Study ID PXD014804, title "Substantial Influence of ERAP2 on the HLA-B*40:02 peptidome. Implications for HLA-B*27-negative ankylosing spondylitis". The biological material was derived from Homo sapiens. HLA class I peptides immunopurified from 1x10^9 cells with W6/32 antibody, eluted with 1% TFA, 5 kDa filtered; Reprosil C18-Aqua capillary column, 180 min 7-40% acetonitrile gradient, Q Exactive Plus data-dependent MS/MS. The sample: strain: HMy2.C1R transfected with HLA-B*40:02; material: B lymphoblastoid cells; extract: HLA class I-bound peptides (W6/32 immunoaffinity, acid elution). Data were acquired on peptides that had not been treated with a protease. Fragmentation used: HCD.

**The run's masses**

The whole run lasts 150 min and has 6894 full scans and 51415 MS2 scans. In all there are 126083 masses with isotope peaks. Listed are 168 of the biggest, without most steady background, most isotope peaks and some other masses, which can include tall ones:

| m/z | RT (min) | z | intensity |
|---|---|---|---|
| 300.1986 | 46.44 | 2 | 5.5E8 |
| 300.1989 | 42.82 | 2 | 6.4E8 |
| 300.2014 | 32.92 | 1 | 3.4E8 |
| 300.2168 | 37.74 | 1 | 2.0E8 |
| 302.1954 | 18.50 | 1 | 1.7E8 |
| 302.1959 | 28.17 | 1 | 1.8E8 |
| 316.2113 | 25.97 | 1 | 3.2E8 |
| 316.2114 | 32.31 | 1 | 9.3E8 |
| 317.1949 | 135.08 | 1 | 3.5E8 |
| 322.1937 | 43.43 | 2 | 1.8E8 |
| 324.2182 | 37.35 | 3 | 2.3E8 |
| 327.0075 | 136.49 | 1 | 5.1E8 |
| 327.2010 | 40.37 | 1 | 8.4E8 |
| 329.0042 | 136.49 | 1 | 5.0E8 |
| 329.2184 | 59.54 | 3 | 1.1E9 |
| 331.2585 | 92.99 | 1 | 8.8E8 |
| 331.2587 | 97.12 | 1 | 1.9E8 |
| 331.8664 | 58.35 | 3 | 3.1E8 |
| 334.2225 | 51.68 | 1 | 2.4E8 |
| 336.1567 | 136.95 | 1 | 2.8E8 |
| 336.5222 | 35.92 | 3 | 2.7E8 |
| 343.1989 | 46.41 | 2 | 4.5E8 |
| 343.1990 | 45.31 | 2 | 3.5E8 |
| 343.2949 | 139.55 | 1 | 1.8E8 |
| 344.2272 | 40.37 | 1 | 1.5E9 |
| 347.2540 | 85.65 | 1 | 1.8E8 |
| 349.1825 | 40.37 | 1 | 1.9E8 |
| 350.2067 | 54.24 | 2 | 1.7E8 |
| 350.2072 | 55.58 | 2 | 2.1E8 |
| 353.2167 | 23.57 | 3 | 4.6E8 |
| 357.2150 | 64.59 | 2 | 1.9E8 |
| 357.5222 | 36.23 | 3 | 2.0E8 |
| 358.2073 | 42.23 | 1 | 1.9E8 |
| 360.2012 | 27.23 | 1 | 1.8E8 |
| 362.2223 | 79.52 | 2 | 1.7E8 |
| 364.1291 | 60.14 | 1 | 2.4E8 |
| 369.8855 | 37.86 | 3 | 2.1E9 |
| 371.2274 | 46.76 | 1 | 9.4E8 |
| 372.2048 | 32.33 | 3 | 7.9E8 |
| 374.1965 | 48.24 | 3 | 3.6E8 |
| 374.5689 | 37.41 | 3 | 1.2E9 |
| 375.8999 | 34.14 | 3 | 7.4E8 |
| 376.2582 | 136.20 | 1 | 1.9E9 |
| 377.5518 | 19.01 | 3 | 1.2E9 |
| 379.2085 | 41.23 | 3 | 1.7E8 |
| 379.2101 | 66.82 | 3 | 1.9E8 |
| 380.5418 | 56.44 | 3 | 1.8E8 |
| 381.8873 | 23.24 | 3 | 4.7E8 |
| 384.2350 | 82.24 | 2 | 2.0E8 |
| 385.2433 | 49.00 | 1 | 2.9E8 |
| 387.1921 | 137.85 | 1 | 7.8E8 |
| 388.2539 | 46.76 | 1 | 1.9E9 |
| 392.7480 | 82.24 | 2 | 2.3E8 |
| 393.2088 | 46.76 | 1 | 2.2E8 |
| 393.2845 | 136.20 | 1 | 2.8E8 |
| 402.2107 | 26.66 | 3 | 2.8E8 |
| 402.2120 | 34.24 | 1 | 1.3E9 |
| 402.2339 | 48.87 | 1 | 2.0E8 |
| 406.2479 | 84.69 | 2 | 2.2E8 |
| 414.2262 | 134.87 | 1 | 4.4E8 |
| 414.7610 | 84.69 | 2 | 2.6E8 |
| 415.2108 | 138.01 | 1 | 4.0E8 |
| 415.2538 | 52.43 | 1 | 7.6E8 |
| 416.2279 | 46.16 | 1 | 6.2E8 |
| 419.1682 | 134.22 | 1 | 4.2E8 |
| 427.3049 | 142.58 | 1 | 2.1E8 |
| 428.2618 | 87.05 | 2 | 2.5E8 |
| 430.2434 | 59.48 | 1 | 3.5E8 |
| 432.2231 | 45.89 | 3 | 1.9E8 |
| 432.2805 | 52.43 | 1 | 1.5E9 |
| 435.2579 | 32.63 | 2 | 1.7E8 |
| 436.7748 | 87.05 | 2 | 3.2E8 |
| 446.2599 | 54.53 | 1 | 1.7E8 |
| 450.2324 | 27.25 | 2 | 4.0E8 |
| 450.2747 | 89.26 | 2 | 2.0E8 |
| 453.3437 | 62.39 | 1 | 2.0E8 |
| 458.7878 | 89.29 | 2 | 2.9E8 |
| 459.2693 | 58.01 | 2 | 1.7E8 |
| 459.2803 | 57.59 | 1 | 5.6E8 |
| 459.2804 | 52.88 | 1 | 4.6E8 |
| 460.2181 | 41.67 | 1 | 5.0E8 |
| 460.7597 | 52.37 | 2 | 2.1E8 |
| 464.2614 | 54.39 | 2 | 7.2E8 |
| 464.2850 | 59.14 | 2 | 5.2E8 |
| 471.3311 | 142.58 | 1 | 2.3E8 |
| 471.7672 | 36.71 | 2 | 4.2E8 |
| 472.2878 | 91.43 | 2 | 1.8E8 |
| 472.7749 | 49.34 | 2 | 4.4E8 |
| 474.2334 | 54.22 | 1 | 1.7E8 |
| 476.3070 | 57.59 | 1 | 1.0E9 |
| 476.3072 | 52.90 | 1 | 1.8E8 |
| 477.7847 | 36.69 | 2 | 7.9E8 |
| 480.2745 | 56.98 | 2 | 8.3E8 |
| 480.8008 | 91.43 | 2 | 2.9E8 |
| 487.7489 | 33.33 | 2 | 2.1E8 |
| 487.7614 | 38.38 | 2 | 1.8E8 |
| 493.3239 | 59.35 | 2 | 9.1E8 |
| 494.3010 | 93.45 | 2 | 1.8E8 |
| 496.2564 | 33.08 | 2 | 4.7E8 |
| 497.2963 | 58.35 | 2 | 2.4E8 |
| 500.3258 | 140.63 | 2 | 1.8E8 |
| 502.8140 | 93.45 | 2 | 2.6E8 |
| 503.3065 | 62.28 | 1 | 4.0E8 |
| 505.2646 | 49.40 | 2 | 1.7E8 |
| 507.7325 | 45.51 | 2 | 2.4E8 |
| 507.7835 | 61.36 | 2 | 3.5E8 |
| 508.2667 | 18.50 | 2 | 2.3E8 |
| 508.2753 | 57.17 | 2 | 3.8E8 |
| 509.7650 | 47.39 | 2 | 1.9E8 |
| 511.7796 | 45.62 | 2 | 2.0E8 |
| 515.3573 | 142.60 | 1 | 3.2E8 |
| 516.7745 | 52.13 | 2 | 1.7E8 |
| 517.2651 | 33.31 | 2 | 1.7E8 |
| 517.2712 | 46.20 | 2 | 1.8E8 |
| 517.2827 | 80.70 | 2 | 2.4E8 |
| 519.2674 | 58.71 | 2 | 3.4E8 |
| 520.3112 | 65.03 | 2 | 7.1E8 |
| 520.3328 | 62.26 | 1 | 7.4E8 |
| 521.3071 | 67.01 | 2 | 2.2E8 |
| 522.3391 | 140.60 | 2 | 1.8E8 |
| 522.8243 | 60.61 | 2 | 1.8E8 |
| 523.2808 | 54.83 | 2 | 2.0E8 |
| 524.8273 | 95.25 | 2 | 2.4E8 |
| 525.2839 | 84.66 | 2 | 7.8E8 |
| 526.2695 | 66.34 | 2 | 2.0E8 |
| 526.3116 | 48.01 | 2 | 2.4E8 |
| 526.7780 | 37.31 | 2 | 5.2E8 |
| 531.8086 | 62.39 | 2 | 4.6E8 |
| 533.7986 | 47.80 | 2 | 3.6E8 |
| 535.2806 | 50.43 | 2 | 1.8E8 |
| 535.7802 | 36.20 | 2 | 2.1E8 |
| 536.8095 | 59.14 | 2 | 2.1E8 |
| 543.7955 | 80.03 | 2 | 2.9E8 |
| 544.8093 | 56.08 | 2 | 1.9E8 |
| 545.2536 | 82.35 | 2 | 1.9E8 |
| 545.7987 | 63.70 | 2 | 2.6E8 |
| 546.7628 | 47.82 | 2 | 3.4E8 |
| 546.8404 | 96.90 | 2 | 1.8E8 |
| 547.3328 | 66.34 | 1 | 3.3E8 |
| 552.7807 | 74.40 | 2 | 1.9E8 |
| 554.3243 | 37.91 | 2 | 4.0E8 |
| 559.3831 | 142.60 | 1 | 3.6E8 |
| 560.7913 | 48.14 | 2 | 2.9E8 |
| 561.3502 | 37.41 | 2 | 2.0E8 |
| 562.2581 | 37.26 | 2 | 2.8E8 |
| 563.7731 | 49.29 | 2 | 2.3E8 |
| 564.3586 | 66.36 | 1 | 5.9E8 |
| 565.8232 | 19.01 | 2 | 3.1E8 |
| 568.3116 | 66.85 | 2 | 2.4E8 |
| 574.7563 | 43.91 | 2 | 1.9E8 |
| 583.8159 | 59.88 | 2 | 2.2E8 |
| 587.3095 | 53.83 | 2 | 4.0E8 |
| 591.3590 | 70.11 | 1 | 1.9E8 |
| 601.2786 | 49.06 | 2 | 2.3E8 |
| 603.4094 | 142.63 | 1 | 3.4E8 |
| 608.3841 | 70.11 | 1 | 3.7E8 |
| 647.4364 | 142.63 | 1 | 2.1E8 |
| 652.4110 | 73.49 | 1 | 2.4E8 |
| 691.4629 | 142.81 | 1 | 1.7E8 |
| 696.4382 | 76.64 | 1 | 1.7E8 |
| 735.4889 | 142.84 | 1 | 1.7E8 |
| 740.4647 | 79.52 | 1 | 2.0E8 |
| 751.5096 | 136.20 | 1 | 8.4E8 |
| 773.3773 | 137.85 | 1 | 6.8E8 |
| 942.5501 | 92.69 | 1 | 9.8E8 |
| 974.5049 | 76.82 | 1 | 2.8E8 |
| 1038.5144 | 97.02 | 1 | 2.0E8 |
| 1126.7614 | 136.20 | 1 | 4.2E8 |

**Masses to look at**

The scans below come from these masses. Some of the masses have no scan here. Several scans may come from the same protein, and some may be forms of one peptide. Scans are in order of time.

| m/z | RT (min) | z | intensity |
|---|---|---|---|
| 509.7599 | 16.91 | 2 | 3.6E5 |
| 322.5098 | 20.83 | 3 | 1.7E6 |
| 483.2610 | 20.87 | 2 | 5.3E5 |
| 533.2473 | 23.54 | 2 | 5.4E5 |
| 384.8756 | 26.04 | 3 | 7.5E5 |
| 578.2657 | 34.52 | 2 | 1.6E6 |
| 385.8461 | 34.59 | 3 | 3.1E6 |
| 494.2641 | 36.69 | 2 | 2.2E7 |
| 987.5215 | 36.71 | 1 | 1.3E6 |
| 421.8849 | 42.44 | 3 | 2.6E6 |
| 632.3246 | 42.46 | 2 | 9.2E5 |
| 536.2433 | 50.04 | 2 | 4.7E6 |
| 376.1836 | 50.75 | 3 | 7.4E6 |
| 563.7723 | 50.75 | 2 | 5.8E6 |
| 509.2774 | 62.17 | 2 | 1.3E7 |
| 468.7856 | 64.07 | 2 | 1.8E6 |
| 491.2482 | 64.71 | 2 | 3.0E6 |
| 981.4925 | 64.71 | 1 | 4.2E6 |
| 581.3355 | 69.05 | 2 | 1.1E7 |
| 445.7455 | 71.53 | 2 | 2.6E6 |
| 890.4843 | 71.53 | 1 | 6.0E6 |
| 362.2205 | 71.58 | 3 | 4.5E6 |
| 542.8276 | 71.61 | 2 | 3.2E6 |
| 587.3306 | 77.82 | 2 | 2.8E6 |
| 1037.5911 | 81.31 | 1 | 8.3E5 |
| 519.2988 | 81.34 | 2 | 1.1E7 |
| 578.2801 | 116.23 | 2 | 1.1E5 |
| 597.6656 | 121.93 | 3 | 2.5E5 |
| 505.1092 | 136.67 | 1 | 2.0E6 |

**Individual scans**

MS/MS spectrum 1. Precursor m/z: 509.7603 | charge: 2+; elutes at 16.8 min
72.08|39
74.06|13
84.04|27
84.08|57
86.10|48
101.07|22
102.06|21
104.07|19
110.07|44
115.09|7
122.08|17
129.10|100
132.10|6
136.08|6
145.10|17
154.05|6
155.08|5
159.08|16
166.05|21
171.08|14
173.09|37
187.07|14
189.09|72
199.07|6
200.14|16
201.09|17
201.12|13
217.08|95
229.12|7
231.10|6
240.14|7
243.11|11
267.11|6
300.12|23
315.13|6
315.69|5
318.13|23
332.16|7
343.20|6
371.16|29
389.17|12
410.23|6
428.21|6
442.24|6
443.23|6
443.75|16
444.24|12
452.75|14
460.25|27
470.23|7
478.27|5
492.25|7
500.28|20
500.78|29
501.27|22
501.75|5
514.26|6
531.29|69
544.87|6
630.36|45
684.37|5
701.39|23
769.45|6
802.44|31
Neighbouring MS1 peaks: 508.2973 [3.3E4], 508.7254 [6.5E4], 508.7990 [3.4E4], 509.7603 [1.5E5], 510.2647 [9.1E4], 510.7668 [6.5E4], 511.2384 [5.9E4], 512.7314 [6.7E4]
Best hit: SETAVAKNQA
Assignment confidence: 0.99
From: ATP-citrate synthase (ACLY, P53396)
Labelled peaks: 332.16: y3 +NQA, 460.25: y4 +K, 531.29: y5 +A, 630.36: y6 +V, 315.69: y6++, 701.39: y7 +A, 802.44: y8 +T, 217.08: b2 +SE, 318.13: b3 +T, 389.17: b4 +A, 201.09: y2-NH3, 315.13: y3-NH3, 443.23: y4-NH3, 514.26: y5-NH3, 684.37: y7-NH3, 199.07: b2-H2O, 300.12: b3-H2O, 371.16: b4-H2O, 470.23: b5-H2O, 189.09: a2, 145.10: TA-CO internal, 155.08: TA-H2O internal, 173.09: TA internal, 200.14: AK internal, 231.10: ET internal, 243.11: NQ internal, 343.20: TAVA internal, 72.08: Imm-V, 74.06: Imm-T, 84.04: Imm-E-H2O, 84.08: Imm-K-NH3, 101.07: Imm-Q, 102.06: Imm-E

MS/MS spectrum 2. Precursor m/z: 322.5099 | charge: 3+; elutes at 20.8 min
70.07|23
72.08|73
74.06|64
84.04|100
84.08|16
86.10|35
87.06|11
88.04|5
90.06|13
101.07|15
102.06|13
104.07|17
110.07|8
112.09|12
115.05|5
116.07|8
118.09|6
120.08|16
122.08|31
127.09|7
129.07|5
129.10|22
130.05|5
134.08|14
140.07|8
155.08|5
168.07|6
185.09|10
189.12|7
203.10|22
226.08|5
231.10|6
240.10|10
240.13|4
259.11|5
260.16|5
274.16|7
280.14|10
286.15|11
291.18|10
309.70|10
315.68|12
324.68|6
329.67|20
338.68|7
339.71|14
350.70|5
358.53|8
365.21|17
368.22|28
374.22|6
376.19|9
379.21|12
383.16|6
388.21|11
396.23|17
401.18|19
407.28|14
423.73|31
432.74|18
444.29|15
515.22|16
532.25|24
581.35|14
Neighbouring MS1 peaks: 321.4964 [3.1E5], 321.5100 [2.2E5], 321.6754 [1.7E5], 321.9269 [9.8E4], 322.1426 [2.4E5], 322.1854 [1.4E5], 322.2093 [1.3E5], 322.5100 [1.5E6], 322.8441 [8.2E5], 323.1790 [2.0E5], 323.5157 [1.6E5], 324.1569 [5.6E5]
Best hit: TEGPHRVVA
Assignment confidence: 0.99
From: Tudor-interacting repair regulator protein (NUDT16L1, Q9BRJ7)
Labelled peaks: 90.06: y1 +A, 189.12: y2 +V, 444.29: y4 +RV, 581.35: y5 +H, 291.18: y5++, 339.71: y6++ +P, 368.22: y7++ +G, 432.74: y8++ +E, 231.10: b2 +TE, 423.73: y8-H2O++, 74.06: a1, 203.10: a2, 70.07: Imm-P, 72.08: Imm-V, 84.04: Imm-E-H2O, 102.06: Imm-E, 110.07: Imm-H, 112.09: Imm-R-NH3

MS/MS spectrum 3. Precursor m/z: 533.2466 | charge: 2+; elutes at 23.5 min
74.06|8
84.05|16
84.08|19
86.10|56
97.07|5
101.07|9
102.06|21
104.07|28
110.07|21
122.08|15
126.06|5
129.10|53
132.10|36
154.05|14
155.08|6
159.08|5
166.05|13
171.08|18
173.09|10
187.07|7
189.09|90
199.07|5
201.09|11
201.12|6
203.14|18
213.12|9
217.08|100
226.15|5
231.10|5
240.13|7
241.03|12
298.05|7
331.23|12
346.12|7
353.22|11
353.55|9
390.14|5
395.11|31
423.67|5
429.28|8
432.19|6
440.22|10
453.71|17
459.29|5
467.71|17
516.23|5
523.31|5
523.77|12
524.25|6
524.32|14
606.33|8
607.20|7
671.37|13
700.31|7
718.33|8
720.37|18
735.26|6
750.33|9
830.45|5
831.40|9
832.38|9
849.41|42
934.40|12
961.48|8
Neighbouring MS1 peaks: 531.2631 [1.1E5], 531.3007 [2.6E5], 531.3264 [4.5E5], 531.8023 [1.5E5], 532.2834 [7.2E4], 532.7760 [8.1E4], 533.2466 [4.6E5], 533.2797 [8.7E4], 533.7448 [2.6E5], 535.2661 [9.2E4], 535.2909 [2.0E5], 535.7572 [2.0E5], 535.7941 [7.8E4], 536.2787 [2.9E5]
Best hit: SEENM(ox)QKAL
Assignment confidence: 0.99
From: Leucine-rich PPR motif-containing protein, mitochondrial (LRPPRC, P42704)
Labelled peaks: 132.10: y1 +L, 203.14: y2 +A, 331.23: y3 +K, 459.29: y4 +Q, 606.33: y5 +M(ox), 720.37: y6 +N, 849.41: y7 +E, 217.08: b2 +SE, 346.12: b3 +E, 607.20: b5 +NM(ox), 735.26: b6 +Q, 432.19: b7++ +K, 934.40: b8 +A, 831.40: y7-H2O, 832.38: y7-NH3, 199.07: b2-H2O, 423.67: b7-NH3++, 189.09: a2, 390.14: NM(ox)Q internal, 84.05: Imm-E-H2O, 84.08: Imm-K-NH3, 86.10: Imm-L/I, 101.07: Imm-Q, 102.06: Imm-E

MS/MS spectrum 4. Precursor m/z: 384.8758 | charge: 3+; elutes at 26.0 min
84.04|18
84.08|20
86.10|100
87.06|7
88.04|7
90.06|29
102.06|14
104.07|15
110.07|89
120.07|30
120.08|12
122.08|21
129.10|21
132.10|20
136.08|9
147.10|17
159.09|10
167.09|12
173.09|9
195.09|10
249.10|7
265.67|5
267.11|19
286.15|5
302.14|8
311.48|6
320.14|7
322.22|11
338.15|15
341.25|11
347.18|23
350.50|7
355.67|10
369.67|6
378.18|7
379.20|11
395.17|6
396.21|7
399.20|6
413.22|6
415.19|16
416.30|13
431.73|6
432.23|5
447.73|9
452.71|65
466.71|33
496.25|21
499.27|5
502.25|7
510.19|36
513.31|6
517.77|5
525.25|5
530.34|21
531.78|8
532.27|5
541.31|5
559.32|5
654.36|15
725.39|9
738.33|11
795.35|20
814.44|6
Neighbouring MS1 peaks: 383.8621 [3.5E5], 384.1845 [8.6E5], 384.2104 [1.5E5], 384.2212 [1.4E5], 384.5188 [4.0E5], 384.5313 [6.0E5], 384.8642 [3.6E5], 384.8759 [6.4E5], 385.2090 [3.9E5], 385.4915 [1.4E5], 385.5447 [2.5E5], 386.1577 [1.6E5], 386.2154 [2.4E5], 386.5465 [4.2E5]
Best hit: HEQDLNKRL
Assignment confidence: 0.99
From: Protein FAM184A (FAM184A, Q8NB25)
Labelled peaks: 132.10: y1 +L, 416.30: y3 +KR, 530.34: y4 +N, 265.67: y4++, 322.22: y5++ +L, 267.11: b2 +HE, 395.17: b3 +Q, 510.19: b4 +D, 513.31: y4-NH3, 499.27: y8-H2O++, 249.10: b2-H2O, 379.20: precursor-NH3+++, 84.04: Imm-E-H2O, 84.08: Imm-K-NH3, 86.10: Imm-L/I, 87.06: Imm-N, 88.04: Imm-D, 102.06: Imm-E, 110.07: Imm-H
Likely co-fragmented peptide: REEWHGHVT [z=3] - 120.07: y1, 286.15: b2, 413.22: y4, 415.19: b3, 738.33: b5, 795.35: b6

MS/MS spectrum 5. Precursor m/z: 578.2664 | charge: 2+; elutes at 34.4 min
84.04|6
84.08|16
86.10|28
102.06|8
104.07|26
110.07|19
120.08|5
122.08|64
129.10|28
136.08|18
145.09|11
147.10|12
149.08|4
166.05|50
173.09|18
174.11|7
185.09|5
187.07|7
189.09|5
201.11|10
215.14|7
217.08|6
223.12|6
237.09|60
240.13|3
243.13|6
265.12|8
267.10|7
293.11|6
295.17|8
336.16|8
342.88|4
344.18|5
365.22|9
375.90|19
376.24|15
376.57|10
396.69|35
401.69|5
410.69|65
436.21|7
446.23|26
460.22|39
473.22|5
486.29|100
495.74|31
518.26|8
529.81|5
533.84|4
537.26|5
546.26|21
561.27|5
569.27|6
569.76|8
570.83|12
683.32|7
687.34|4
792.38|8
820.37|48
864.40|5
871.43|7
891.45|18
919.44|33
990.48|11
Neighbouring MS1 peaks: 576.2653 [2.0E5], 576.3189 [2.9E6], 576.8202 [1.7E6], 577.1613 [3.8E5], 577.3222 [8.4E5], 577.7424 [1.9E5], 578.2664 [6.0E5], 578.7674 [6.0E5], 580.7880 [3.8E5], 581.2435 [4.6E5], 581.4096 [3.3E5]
Best hit: YERFSHVAM(ox)
Assignment confidence: 0.99
From: CCR4-NOT transcription complex subunit 9 (CNOT9, Q92600)
Labelled peaks: 166.05: y1 +M(ox), 237.09: y2 +A, 336.16: y3 +V, 473.22: y4 +H, 293.11: b2 +YE, 683.32: b5 +RFS, 820.37: b6 +H, 410.69: b6++, 919.44: b7 +V, 460.22: b7++, 990.48: b8 +A, 495.74: b8++, 173.09: y2-CH4SO, 401.69: b6-H2O++, 265.12: a2, 792.38: a6, 891.45: a7, 546.26: precursor-CH4SO++, 84.04: Imm-E-H2O, 102.06: Imm-E, 110.07: Imm-H, 120.08: Imm-F, 136.08: Imm-Y

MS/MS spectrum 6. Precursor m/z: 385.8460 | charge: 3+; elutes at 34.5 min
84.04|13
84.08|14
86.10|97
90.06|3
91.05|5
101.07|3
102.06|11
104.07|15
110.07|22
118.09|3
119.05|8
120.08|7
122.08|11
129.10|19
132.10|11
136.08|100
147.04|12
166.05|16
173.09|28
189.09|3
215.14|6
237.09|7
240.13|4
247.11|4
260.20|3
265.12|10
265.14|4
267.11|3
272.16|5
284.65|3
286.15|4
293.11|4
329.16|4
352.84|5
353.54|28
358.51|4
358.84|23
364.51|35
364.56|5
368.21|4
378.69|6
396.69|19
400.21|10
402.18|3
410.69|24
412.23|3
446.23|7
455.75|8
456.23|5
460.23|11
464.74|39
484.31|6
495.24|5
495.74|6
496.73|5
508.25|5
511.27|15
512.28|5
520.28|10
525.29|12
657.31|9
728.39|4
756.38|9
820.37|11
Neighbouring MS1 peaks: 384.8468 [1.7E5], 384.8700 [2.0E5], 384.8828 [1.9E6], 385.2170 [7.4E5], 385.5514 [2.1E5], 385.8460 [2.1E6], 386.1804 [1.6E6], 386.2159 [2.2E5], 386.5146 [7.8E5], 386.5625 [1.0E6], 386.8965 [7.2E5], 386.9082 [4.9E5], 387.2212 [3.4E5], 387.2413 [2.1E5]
Same neutral mass as scan 5, at another charge and at about the same time. Recurring here: that scan's b2, b6, b6++, b7++, b8++, y1 and y2.
Best hit: YERFSHVAM(ox)
Assignment confidence: 0.99
From: CCR4-NOT transcription complex subunit 9 (CNOT9, Q92600)
Labelled peaks: 166.05: y1 +M(ox), 237.09: y2 +A, 496.73: y8++, 293.11: b2 +YE, 820.37: b6, 410.69: b6++, 460.23: b7++ +V, 495.74: b8++ +A, 173.09: y2-CH4SO, 272.16: y3-CH4SO, 464.74: y8-CH4SO++, 402.18: b6-NH3++, 265.12: a2, 364.51: precursor-CH4SO+++, 84.04: Imm-E-H2O, 102.06: Imm-E, 110.07: Imm-H, 120.08: Imm-F, 136.08: Imm-Y

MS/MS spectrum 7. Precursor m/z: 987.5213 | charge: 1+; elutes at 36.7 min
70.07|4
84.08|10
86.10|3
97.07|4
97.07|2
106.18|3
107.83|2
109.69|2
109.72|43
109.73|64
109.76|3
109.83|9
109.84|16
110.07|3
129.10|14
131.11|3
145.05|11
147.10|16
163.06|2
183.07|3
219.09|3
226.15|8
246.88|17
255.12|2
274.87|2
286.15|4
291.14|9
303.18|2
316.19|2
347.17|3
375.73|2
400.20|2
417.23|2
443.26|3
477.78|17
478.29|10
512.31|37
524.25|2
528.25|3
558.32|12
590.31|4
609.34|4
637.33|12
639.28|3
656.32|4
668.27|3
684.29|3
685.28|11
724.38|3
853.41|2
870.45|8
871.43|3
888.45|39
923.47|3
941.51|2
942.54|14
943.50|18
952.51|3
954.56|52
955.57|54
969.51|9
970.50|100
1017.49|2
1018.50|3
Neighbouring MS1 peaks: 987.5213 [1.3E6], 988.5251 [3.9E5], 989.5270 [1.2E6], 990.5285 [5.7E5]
Best hit: RENQQITV
Assignment confidence: 0.95
From: Interferon regulatory factor 8 (IRF8, Q02556)
Labelled peaks: 286.15: b2 +RE, 400.20: b3 +N, 528.25: b4 +Q, 656.32: b5 +Q, 870.45: b7 +IT, 443.26: y4-NH3, 639.28: b5-NH3, 969.51: precursor-H2O, 970.50: precursor-NH3, 86.10: Imm-L/I

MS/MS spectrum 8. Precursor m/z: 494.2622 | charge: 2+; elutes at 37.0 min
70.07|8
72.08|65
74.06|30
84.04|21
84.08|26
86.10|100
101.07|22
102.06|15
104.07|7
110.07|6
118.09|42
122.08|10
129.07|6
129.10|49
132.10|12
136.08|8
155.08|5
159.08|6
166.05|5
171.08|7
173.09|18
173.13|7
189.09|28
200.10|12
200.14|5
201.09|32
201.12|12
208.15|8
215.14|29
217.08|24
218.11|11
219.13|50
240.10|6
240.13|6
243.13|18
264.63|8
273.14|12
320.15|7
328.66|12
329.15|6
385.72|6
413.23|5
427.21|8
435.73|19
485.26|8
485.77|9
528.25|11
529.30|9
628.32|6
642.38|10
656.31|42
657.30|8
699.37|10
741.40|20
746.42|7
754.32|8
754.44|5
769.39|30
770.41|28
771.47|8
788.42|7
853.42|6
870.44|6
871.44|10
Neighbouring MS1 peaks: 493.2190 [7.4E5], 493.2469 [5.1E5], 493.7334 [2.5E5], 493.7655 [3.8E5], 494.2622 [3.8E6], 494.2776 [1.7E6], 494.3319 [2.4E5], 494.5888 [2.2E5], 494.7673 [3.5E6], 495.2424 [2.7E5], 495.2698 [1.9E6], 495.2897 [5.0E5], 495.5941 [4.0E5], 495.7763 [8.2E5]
The same neutral mass as scan 7, at another charge and at about the same time. Recurring here: that scan's b4, b5 and b7.
Best hit: RENQQITV
Assignment confidence: 0.90
From: Interferon regulatory factor 8 (IRF8, Q02556)
Labelled peaks: 118.09: y1 +V, 219.13: y2 +T, 528.25: b4, 264.63: b4++, 656.31: b5 +Q, 328.66: b5++, 769.39: b6 +I, 870.44: b7 +T, 435.73: b7++, 201.12: y2-H2O, 320.15: b5-NH3++, 853.42: b7-NH3, 427.21: b7-NH3++, 628.32: a5, 741.40: a6, 485.26: precursor-H2O++, 215.14: IT internal, 72.08: Imm-V, 74.06: Imm-T, 84.04: Imm-E-H2O, 86.10: Imm-L/I, 101.07: Imm-Q, 102.06: Imm-E, 485.77: precursor-H2O++ 13C

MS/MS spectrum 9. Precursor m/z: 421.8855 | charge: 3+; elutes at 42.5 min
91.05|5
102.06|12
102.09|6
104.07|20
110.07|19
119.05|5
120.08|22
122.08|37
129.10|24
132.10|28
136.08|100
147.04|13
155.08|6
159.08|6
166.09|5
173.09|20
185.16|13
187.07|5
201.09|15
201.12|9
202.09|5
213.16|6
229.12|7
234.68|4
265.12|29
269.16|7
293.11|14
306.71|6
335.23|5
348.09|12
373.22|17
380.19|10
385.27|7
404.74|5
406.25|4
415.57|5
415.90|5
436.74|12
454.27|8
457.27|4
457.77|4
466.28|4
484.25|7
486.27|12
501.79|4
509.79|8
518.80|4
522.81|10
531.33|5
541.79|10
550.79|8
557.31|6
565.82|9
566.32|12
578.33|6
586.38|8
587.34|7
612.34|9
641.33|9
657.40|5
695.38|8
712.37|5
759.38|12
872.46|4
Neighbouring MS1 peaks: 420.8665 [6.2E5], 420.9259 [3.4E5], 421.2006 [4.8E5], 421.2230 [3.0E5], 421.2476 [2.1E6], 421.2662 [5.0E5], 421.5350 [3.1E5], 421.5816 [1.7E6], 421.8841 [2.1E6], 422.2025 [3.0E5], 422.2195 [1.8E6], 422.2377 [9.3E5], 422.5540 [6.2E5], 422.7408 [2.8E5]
Best hit: YEVIM(ox)KSQHL
Assignment confidence: 0.99
From: DNA-directed RNA polymerase I subunit RPA1 (POLR1A, O95602)
Labelled peaks: 132.10: y1 +L, 269.16: y2 +H, 484.25: y4 +SQ, 759.38: y6 +M(ox)K, 380.19: y6++, 872.46: y7 +I, 436.74: y7++, 486.27: y8++ +V, 550.79: y9++ +E, 293.11: b2 +YE, 695.38: y6-CH4SO, 404.74: y7-CH4SO++, 454.27: y8-CH4SO++, 518.80: y9-CH4SO++, 541.79: y9-H2O++, 265.12: a2, 102.06: Imm-E, 110.07: Imm-H, 136.08: Imm-Y

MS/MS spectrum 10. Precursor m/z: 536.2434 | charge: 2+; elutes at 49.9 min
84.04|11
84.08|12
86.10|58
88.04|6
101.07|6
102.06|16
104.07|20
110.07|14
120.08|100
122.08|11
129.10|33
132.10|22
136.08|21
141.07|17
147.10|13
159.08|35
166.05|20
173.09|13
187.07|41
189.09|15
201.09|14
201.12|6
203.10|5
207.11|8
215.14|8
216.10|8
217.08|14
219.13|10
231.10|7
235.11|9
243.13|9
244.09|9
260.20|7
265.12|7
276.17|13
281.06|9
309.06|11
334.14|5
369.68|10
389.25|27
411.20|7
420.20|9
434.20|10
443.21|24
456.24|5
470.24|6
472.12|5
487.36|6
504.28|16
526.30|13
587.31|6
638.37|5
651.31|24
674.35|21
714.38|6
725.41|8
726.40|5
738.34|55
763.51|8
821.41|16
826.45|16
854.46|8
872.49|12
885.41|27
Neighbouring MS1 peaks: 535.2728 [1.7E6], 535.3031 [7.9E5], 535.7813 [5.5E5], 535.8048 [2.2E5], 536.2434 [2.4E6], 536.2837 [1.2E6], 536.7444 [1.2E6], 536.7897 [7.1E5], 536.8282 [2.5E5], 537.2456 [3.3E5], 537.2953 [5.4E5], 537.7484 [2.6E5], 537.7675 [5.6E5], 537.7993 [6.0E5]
Best hit: GEFSM(ox)DLRT
Assignment confidence: 0.99
From: Profilin-1 (PFN1, P07737)
Labelled peaks: 276.17: y2 +RT, 389.25: y3 +L, 504.28: y4 +D, 651.31: y5 +M(ox), 738.34: y6 +S, 369.68: y6++, 885.41: y7 +F, 443.21: y7++, 187.07: b2 +GE, 334.14: b3 +F, 102.06: y1-H2O, 587.31: y5-CH4SO, 674.35: y6-CH4SO, 821.41: y7-CH4SO, 434.20: y7-H2O++, 159.08: a2, 207.11: FS-CO internal, 235.11: FS internal, 84.04: Imm-E-H2O, 86.10: Imm-L/I, 88.04: Imm-D, 120.08: Imm-F

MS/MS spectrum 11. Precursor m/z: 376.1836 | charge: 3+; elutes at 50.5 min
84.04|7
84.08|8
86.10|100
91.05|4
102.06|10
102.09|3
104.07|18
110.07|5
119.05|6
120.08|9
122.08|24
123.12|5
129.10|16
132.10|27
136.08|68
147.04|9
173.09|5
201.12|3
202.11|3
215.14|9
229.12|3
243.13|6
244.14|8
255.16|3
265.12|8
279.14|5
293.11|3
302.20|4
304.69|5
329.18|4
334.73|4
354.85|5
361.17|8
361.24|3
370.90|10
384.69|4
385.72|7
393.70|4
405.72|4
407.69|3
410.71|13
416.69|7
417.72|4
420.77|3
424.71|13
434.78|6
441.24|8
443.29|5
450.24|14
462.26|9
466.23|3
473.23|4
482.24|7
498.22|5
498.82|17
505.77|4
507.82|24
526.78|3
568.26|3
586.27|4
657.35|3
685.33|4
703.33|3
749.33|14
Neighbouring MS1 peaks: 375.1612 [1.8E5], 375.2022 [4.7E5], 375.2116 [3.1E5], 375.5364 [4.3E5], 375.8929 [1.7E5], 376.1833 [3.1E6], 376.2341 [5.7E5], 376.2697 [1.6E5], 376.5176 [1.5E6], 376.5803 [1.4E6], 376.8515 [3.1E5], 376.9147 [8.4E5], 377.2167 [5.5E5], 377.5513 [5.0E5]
Best hit: YEYRHVM(ox)L
Assignment confidence: 0.99
From: Cyclin-dependent kinases regulatory subunit 2 (CKS2, P33552)
Labelled peaks: 132.10: y1 +L, 279.14: y2 +M(ox), 417.72: y6++, 482.24: y7++ +E, 293.11: b2 +YE, 749.33: b5 +YRH, 424.71: b6++ +V, 498.22: b7++ +M(ox), 215.14: y2-CH4SO, 385.72: y6-CH4SO++, 450.24: y7-CH4SO++, 473.23: y7-H2O++, 265.12: a2, 354.85: precursor-CH4SO+++, 586.27: EYRH internal, 84.04: Imm-E-H2O, 86.10: Imm-L/I, 102.06: Imm-E, 110.07: Imm-H, 136.08: Imm-Y

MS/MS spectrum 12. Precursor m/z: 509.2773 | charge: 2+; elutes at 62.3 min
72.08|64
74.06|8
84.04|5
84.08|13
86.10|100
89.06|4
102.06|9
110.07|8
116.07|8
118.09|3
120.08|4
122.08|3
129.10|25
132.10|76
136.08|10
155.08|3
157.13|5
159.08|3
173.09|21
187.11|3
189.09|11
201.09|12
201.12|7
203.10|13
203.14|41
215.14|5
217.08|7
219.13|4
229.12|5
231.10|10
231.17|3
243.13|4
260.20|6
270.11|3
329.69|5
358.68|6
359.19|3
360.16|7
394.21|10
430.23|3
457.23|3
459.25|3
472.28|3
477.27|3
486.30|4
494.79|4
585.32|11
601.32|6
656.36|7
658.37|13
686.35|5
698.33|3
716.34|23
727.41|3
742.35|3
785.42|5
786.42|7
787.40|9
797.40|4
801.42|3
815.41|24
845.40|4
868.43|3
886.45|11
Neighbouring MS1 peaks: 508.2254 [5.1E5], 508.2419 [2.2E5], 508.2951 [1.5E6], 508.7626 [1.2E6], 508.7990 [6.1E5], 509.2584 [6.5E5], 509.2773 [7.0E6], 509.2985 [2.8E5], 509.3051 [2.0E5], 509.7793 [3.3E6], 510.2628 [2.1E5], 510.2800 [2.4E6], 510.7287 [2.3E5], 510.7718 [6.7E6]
Best hit: TEKLEDVAL
Assignment confidence: 0.99
From: Leucine-rich PPR motif-containing protein, mitochondrial (LRPPRC, P42704)
Labelled peaks: 132.10: y1 +L, 203.14: y2 +A, 231.10: b2 +TE, 359.19: b3 +K, 472.28: b4 +L, 601.32: b5 +E, 716.34: b6 +D, 358.68: b6++, 815.41: b7 +V, 886.45: b8 +A, 797.40: b7-H2O, 868.43: b8-H2O, 74.06: a1, 203.10: a2, 457.23: LEDV internal, 72.08: Imm-V, 84.04: Imm-E-H2O, 84.08: Imm-K-NH3, 86.10: Imm-L/I, 102.06: Imm-E

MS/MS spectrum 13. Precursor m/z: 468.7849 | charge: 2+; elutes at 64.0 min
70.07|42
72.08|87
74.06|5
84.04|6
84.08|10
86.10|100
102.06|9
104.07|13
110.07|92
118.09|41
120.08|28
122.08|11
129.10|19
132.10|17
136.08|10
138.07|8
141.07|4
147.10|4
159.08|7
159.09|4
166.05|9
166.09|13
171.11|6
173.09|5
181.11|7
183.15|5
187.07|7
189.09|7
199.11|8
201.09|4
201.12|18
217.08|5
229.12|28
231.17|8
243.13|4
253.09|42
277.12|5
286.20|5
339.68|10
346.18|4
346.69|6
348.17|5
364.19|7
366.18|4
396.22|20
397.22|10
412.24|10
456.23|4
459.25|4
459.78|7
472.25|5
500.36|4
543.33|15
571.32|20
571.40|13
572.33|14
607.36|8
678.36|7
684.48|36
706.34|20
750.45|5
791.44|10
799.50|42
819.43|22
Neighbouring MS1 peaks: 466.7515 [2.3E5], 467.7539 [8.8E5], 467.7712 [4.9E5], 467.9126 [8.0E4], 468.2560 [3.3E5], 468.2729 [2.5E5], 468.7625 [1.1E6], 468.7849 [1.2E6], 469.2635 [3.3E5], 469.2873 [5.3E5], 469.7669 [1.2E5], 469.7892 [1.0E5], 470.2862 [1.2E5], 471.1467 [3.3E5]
Best hit: HDLAVRLL
Assignment confidence: 0.99
From: ER degradation-enhancing alpha-mannosidase-like protein 1 (EDEM1, Q92611)
Labelled peaks: 132.10: y1 +L, 500.36: y4 +VRL, 571.40: y5 +A, 286.20: y5++, 684.48: y6 +L, 799.50: y7 +D, 253.09: b2 +HD, 366.18: b3 +L, 346.69: b6++ +AVR, 348.17: b3-H2O, 459.78: precursor-H2O++, 171.11: AV internal, 201.12: DL-CO internal, 229.12: DL internal, 72.08: Imm-V, 86.10: Imm-L/I, 110.07: Imm-H

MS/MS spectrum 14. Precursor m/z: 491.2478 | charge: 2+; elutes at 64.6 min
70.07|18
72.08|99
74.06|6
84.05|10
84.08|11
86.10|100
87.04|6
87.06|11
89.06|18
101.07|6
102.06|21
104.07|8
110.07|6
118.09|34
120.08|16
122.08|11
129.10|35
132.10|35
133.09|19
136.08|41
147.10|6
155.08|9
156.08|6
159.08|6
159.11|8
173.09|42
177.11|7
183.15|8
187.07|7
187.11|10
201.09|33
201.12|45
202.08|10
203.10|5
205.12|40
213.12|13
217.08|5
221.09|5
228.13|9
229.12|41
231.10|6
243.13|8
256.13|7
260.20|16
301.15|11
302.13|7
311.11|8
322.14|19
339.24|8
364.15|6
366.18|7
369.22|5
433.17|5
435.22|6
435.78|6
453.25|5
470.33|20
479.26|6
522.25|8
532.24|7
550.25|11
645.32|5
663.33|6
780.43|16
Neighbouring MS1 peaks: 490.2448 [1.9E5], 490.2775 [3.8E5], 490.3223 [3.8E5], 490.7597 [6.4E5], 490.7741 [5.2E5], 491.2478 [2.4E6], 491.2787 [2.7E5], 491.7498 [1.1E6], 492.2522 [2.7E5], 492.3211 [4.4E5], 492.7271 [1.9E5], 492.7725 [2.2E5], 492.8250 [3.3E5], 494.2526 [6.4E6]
Best hit: VETGYLNSV
Assignment confidence: 0.99
From: Protein transport protein Sec24A (SEC24A, O95486)
Labelled peaks: 118.09: y1 +V, 205.12: y2 +S, 229.12: b2 +VE, 550.25: b5 +TGY, 663.33: b6 +L, 187.11: y2-H2O, 301.15: y3-H2O, 302.13: y3-NH3, 532.24: b5-H2O, 645.32: b6-H2O, 201.12: a2, 522.25: a5, 159.08: TG internal, 202.08: NS internal, 203.10: ET-CO internal, 221.09: GY internal, 228.13: LN internal, 231.10: ET internal, 322.14: TGY internal, 435.22: TGYL internal, 72.08: Imm-V, 74.06: Imm-T, 84.05: Imm-E-H2O, 86.10: Imm-L/I, 87.06: Imm-N, 102.06: Imm-E, 136.08: Imm-Y

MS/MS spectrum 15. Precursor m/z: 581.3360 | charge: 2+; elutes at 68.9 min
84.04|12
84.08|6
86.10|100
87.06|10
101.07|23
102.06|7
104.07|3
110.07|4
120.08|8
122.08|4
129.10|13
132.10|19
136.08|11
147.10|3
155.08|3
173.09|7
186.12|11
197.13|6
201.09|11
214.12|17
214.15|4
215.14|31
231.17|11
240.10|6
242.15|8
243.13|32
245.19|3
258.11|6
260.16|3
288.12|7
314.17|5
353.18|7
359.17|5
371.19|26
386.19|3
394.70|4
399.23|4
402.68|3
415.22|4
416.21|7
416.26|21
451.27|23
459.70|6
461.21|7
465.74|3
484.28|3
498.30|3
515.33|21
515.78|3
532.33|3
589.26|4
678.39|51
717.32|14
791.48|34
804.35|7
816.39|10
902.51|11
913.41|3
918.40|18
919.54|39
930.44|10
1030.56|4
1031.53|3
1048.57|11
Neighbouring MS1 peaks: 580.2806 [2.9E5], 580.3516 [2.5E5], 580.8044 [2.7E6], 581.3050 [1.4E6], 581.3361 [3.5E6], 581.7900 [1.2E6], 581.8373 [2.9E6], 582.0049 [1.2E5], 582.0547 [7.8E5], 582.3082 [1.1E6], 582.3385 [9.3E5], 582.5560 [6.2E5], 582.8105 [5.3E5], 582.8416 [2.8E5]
Best hit: IEQLYVRQL
Assignment confidence: 0.99
From: Interferon regulatory factor 8 (IRF8, Q02556)
Labelled peaks: 132.10: y1 +L, 260.16: y2 +Q, 416.26: y3 +R, 515.33: y4 +V, 678.39: y5 +Y, 791.48: y6 +L, 919.54: y7 +Q, 1048.57: y8 +E, 243.13: b2 +IE, 371.19: b3 +Q, 484.28: b4 +L, 902.51: b7 +YVR, 1030.56: b8 +Q, 242.15: y2-H2O, 399.23: y3-NH3, 498.30: y4-NH3, 353.18: b3-H2O, 215.14: a2, 240.10: EQ-H2O internal, 258.11: EQ internal, 532.33: LYVR internal, 84.04: Imm-E-H2O, 86.10: Imm-L/I, 101.07: Imm-Q, 102.06: Imm-E, 136.08: Imm-Y
Likely co-fragmented peptide: AELM(ox)QQVNVL [z=2] - 201.09: b2, 231.17: y2, 314.17: b3, 461.21: b4, 589.26: b5, 717.32: b6, 816.39: b7, 930.44: b8

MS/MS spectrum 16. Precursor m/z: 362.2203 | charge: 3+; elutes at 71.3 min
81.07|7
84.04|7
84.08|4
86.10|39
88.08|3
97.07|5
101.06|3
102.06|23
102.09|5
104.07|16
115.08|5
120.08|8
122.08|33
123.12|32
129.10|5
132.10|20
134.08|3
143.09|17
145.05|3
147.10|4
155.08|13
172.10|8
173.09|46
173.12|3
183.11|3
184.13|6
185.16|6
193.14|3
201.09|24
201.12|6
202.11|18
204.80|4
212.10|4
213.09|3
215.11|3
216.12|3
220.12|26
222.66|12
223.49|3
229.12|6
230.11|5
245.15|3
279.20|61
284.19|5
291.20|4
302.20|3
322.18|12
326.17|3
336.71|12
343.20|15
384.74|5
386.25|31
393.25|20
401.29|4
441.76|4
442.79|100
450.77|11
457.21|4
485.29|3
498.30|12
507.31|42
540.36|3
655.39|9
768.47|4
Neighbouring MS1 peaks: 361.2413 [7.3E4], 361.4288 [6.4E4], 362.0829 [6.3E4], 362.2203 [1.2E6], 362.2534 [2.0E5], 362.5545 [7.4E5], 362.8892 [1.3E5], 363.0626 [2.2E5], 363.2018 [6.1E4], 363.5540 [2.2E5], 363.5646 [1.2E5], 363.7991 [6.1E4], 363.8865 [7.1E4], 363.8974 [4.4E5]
Best hit: AEVLDLRRL
Assignment confidence: 0.99
From: DNA-directed RNA polymerase I subunit RPA1 (POLR1A, O95602)
Labelled peaks: 132.10: y1 +L, 222.66: y3++ +RR, 279.20: y4++ +L, 336.71: y5++ +D, 393.25: y6++ +L, 442.79: y7++ +V, 507.31: y8++ +E, 201.09: b2 +AE, 540.36: y4-NH3, 655.39: y5-NH3, 768.47: y6-NH3, 384.74: y6-NH3++, 498.30: y8-H2O++, 173.09: a2, 201.12: EV-CO internal, 229.12: EV internal, 84.04: Imm-E-H2O, 86.10: Imm-L/I, 102.06: Imm-E

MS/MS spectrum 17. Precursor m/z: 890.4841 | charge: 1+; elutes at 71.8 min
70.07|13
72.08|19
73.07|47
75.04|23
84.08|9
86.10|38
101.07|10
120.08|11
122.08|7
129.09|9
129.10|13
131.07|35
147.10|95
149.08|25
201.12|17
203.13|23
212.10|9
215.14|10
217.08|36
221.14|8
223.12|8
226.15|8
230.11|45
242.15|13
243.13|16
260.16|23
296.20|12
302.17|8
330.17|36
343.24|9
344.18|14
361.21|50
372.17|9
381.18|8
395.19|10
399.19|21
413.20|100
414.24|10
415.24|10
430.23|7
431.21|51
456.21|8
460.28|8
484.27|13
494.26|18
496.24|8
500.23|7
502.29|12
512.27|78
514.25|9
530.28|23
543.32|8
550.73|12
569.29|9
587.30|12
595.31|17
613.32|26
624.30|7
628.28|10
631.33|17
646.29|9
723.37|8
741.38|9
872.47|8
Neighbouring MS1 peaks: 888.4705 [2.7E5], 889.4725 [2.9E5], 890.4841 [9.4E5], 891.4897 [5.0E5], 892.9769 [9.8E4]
Best hit: SELTVTQL
Assignment confidence: 0.99
From: Kanadaptin (SLC4A1AP, Q9BWU0)
Labelled peaks: 260.16: y2 +QL, 361.21: y3 +T, 460.28: y4 +V, 217.08: b2 +SE, 330.17: b3 +L, 431.21: b4 +T, 530.28: b5 +V, 631.33: b6 +T, 242.15: y2-H2O, 543.32: y5-H2O, 413.20: b4-H2O, 512.27: b5-H2O, 613.32: b6-H2O, 741.38: b7-H2O, 302.17: a3, 502.29: a5, 872.47: precursor-H2O, 201.12: TV internal, 212.10: TQ-H2O internal, 215.14: LT internal, 230.11: TQ internal, 243.13: EL internal, 344.18: ELT internal, 430.23: TVTQ internal, 72.08: Imm-V, 86.10: Imm-L/I, 101.07: Imm-Q

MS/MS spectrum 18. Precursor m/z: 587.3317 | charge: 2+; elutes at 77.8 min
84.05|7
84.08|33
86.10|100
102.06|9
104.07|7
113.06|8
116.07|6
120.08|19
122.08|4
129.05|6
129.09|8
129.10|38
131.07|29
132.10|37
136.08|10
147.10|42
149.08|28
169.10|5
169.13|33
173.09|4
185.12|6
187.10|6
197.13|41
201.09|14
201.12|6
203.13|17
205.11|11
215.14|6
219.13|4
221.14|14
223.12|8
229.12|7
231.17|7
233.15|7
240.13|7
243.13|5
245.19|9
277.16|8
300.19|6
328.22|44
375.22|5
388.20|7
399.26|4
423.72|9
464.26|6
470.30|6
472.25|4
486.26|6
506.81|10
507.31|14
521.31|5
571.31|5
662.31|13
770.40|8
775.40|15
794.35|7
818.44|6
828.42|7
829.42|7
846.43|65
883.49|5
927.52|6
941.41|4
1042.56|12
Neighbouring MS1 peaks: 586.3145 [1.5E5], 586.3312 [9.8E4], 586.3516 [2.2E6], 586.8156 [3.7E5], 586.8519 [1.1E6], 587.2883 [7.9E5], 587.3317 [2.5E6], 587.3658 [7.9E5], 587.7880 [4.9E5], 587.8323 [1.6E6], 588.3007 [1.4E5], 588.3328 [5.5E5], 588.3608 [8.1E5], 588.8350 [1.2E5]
Best hit: KEFEQLAPVL
Assignment confidence: 0.99
From: Chitinase domain-containing protein 1 (CHID1, Q9BWS9)
Labelled peaks: 132.10: y1 +L, 231.17: y2 +V, 328.22: y3 +P, 399.26: y4 +A, 662.31: b5, 775.40: b6 +L, 388.20: b6++, 846.43: b7 +A, 423.72: b7++, 472.25: b8++ +P, 1042.56: b9 +V, 240.13: b2-H2O, 828.42: b7-H2O, 829.42: b7-NH3, 818.44: a7, 84.05: Imm-E-H2O, 84.08: Imm-K-NH3, 86.10: Imm-L/I, 102.06: Imm-E, 120.08: Imm-F

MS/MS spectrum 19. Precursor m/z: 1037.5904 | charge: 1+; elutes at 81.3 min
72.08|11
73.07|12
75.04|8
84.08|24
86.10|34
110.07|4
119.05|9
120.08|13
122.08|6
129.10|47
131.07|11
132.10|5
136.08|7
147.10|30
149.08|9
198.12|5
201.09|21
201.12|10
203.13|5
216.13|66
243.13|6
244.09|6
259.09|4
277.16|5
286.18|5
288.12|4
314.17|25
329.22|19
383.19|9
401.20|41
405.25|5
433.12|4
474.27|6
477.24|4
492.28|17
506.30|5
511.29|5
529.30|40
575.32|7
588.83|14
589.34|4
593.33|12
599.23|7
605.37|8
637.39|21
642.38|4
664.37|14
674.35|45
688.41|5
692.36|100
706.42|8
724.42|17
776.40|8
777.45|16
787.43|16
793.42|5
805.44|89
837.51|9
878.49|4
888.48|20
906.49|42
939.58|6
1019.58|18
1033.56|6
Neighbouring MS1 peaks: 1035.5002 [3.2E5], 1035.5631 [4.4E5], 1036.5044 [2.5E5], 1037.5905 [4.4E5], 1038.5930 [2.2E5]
Best hit: AEISKYLTL
Assignment confidence: 0.99
From: ADP-ribosylation factor-like protein 5B (ARL5B, Q96KC2)
Labelled peaks: 132.10: y1 +L, 637.39: y5, 724.42: y6 +S, 837.51: y7 +I, 201.09: b2 +AE, 314.17: b3 +I, 401.20: b4 +S, 529.30: b5 +K, 692.36: b6 +Y, 805.44: b7 +L, 906.49: b8 +T, 706.42: y6-H2O, 383.19: b4-H2O, 511.29: b5-H2O, 674.35: b6-H2O, 787.43: b7-H2O, 888.48: b8-H2O, 286.18: a3, 664.37: a6, 777.45: a7, 878.49: a8, 1019.58: precursor-H2O, 198.12: SK-H2O internal, 201.12: IS internal, 216.13: SK internal, 243.13: EI internal, 329.22: ISK internal, 405.25: KYL internal, 492.28: ISKY internal, 84.08: Imm-K-NH3, 86.10: Imm-L/I, 136.08: Imm-Y

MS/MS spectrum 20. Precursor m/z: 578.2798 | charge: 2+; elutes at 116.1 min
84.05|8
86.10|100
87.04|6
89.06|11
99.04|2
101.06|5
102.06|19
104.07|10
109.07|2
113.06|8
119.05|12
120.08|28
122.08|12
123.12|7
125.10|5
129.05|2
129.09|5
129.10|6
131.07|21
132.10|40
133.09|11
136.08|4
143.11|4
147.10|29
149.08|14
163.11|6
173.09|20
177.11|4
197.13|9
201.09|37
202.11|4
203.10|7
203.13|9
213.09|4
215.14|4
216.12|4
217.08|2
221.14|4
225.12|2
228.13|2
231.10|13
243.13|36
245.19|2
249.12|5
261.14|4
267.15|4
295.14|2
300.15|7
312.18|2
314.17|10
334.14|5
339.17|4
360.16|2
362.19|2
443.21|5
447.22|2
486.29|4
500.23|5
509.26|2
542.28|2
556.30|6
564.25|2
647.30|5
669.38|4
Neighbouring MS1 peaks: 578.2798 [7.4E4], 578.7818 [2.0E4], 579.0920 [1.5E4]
Best hit: AEIADFFTEL
Assignment confidence: 0.99
From: CDP-diacylglycerol--glycerol-3-phosphate 3-phosphatidyltransferase, mitochondrial (PGS1, Q32NB8)
Labelled peaks: 132.10: y1 +L, 261.14: y2 +E, 362.19: y3 +T, 509.26: y4 +F, 201.09: b2 +AE, 314.17: b3 +I, 500.23: b5 +AD, 647.30: b6 +F, 243.13: y2-H2O, 173.09: a2, 203.10: TE-CO internal, 213.09: TE-H2O internal, 231.10: TE internal, 249.12: FT internal, 267.15: FF-CO internal, 295.14: FF internal, 300.15: IAD internal, 334.14: ADF internal, 447.22: IADF internal, 84.05: Imm-E-H2O, 86.10: Imm-L/I, 102.06: Imm-E, 120.08: Imm-F

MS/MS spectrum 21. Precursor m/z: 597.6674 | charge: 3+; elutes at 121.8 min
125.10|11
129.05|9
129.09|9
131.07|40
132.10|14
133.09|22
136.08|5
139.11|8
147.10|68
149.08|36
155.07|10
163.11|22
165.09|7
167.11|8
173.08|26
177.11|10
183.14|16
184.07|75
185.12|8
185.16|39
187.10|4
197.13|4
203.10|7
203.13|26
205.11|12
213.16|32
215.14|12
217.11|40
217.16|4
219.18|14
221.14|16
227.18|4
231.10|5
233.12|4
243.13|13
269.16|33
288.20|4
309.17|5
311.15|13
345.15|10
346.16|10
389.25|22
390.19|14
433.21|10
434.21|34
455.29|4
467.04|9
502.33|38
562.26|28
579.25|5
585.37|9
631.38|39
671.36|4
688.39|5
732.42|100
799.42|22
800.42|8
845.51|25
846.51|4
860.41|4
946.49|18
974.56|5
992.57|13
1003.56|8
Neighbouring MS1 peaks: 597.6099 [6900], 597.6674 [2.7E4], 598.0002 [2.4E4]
Best hit: unidentified

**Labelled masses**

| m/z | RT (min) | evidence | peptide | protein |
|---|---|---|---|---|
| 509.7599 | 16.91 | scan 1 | SETAVAKNQA | ACLY |
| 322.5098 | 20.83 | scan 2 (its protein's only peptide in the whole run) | TEGPHRVVA | NUDT16L1 (rests on one peptide) |
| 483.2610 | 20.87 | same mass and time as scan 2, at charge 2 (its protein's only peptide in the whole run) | TEGPHRVVA | NUDT16L1 (rests on one peptide) |
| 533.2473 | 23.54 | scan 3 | SEENM(ox)QKAL | LRPPRC |
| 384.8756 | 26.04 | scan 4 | HEQDLNKRL | FAM184A |
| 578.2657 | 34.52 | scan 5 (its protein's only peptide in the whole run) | YERFSHVAM(ox) | CNOT9 (rests on one peptide) |
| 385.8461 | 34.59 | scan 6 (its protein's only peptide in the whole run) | YERFSHVAM(ox) | CNOT9 (rests on one peptide) |
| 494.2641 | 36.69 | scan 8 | RENQQITV | IRF8 |
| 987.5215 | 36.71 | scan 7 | RENQQITV | IRF8 |
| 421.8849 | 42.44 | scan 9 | YEVIM(ox)KSQHL | POLR1A |
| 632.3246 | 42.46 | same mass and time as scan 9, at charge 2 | YEVIM(ox)KSQHL | POLR1A |
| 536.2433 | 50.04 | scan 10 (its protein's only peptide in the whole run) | GEFSM(ox)DLRT | PFN1 (rests on one peptide) |
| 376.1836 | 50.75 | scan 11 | YEYRHVM(ox)L | CKS2 |
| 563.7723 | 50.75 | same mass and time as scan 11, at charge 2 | YEYRHVM(ox)L | CKS2 |
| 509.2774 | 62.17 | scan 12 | TEKLEDVAL | LRPPRC |
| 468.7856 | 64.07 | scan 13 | HDLAVRLL | EDEM1 |
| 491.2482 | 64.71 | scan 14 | VETGYLNSV | SEC24A |
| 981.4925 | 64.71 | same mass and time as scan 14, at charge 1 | VETGYLNSV | SEC24A |
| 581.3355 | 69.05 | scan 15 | IEQLYVRQL | IRF8 |
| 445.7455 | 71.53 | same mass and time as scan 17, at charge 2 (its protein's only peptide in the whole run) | SELTVTQL | SLC4A1AP (rests on one peptide) |
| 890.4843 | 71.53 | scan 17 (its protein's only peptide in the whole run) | SELTVTQL | SLC4A1AP (rests on one peptide) |
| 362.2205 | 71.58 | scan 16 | AEVLDLRRL | POLR1A |
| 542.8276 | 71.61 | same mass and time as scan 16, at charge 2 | AEVLDLRRL | POLR1A |
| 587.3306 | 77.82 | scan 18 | KEFEQLAPVL | CHID1 |
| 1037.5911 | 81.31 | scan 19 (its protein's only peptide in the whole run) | AEISKYLTL | ARL5B (rests on one peptide) |
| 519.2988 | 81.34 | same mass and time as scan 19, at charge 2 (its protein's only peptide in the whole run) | AEISKYLTL | ARL5B (rests on one peptide) |
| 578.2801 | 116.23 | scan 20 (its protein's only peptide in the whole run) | AEIADFFTEL | PGS1 (rests on one peptide) |
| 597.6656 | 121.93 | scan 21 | not assigned | - |
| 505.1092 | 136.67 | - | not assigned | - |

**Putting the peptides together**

- Scans 3 and 12: 2 peptides of Leucine-rich PPR motif-containing protein, mitochondrial (LRPPRC, P42704). These scans cover residues 347-355 and 691-699 of its 1394 residues.
- Scans 7, 8 and 15: 2 peptides of Interferon regulatory factor 8 (IRF8, Q02556). These scans cover residues 369-377 and 419-426 of its 426 residues.
- Scans 9 and 16: 2 peptides of DNA-directed RNA polymerase I subunit RPA1 (POLR1A, O95602). These scans cover residues 1044-1053 and 1592-1600 of its 1720 residues.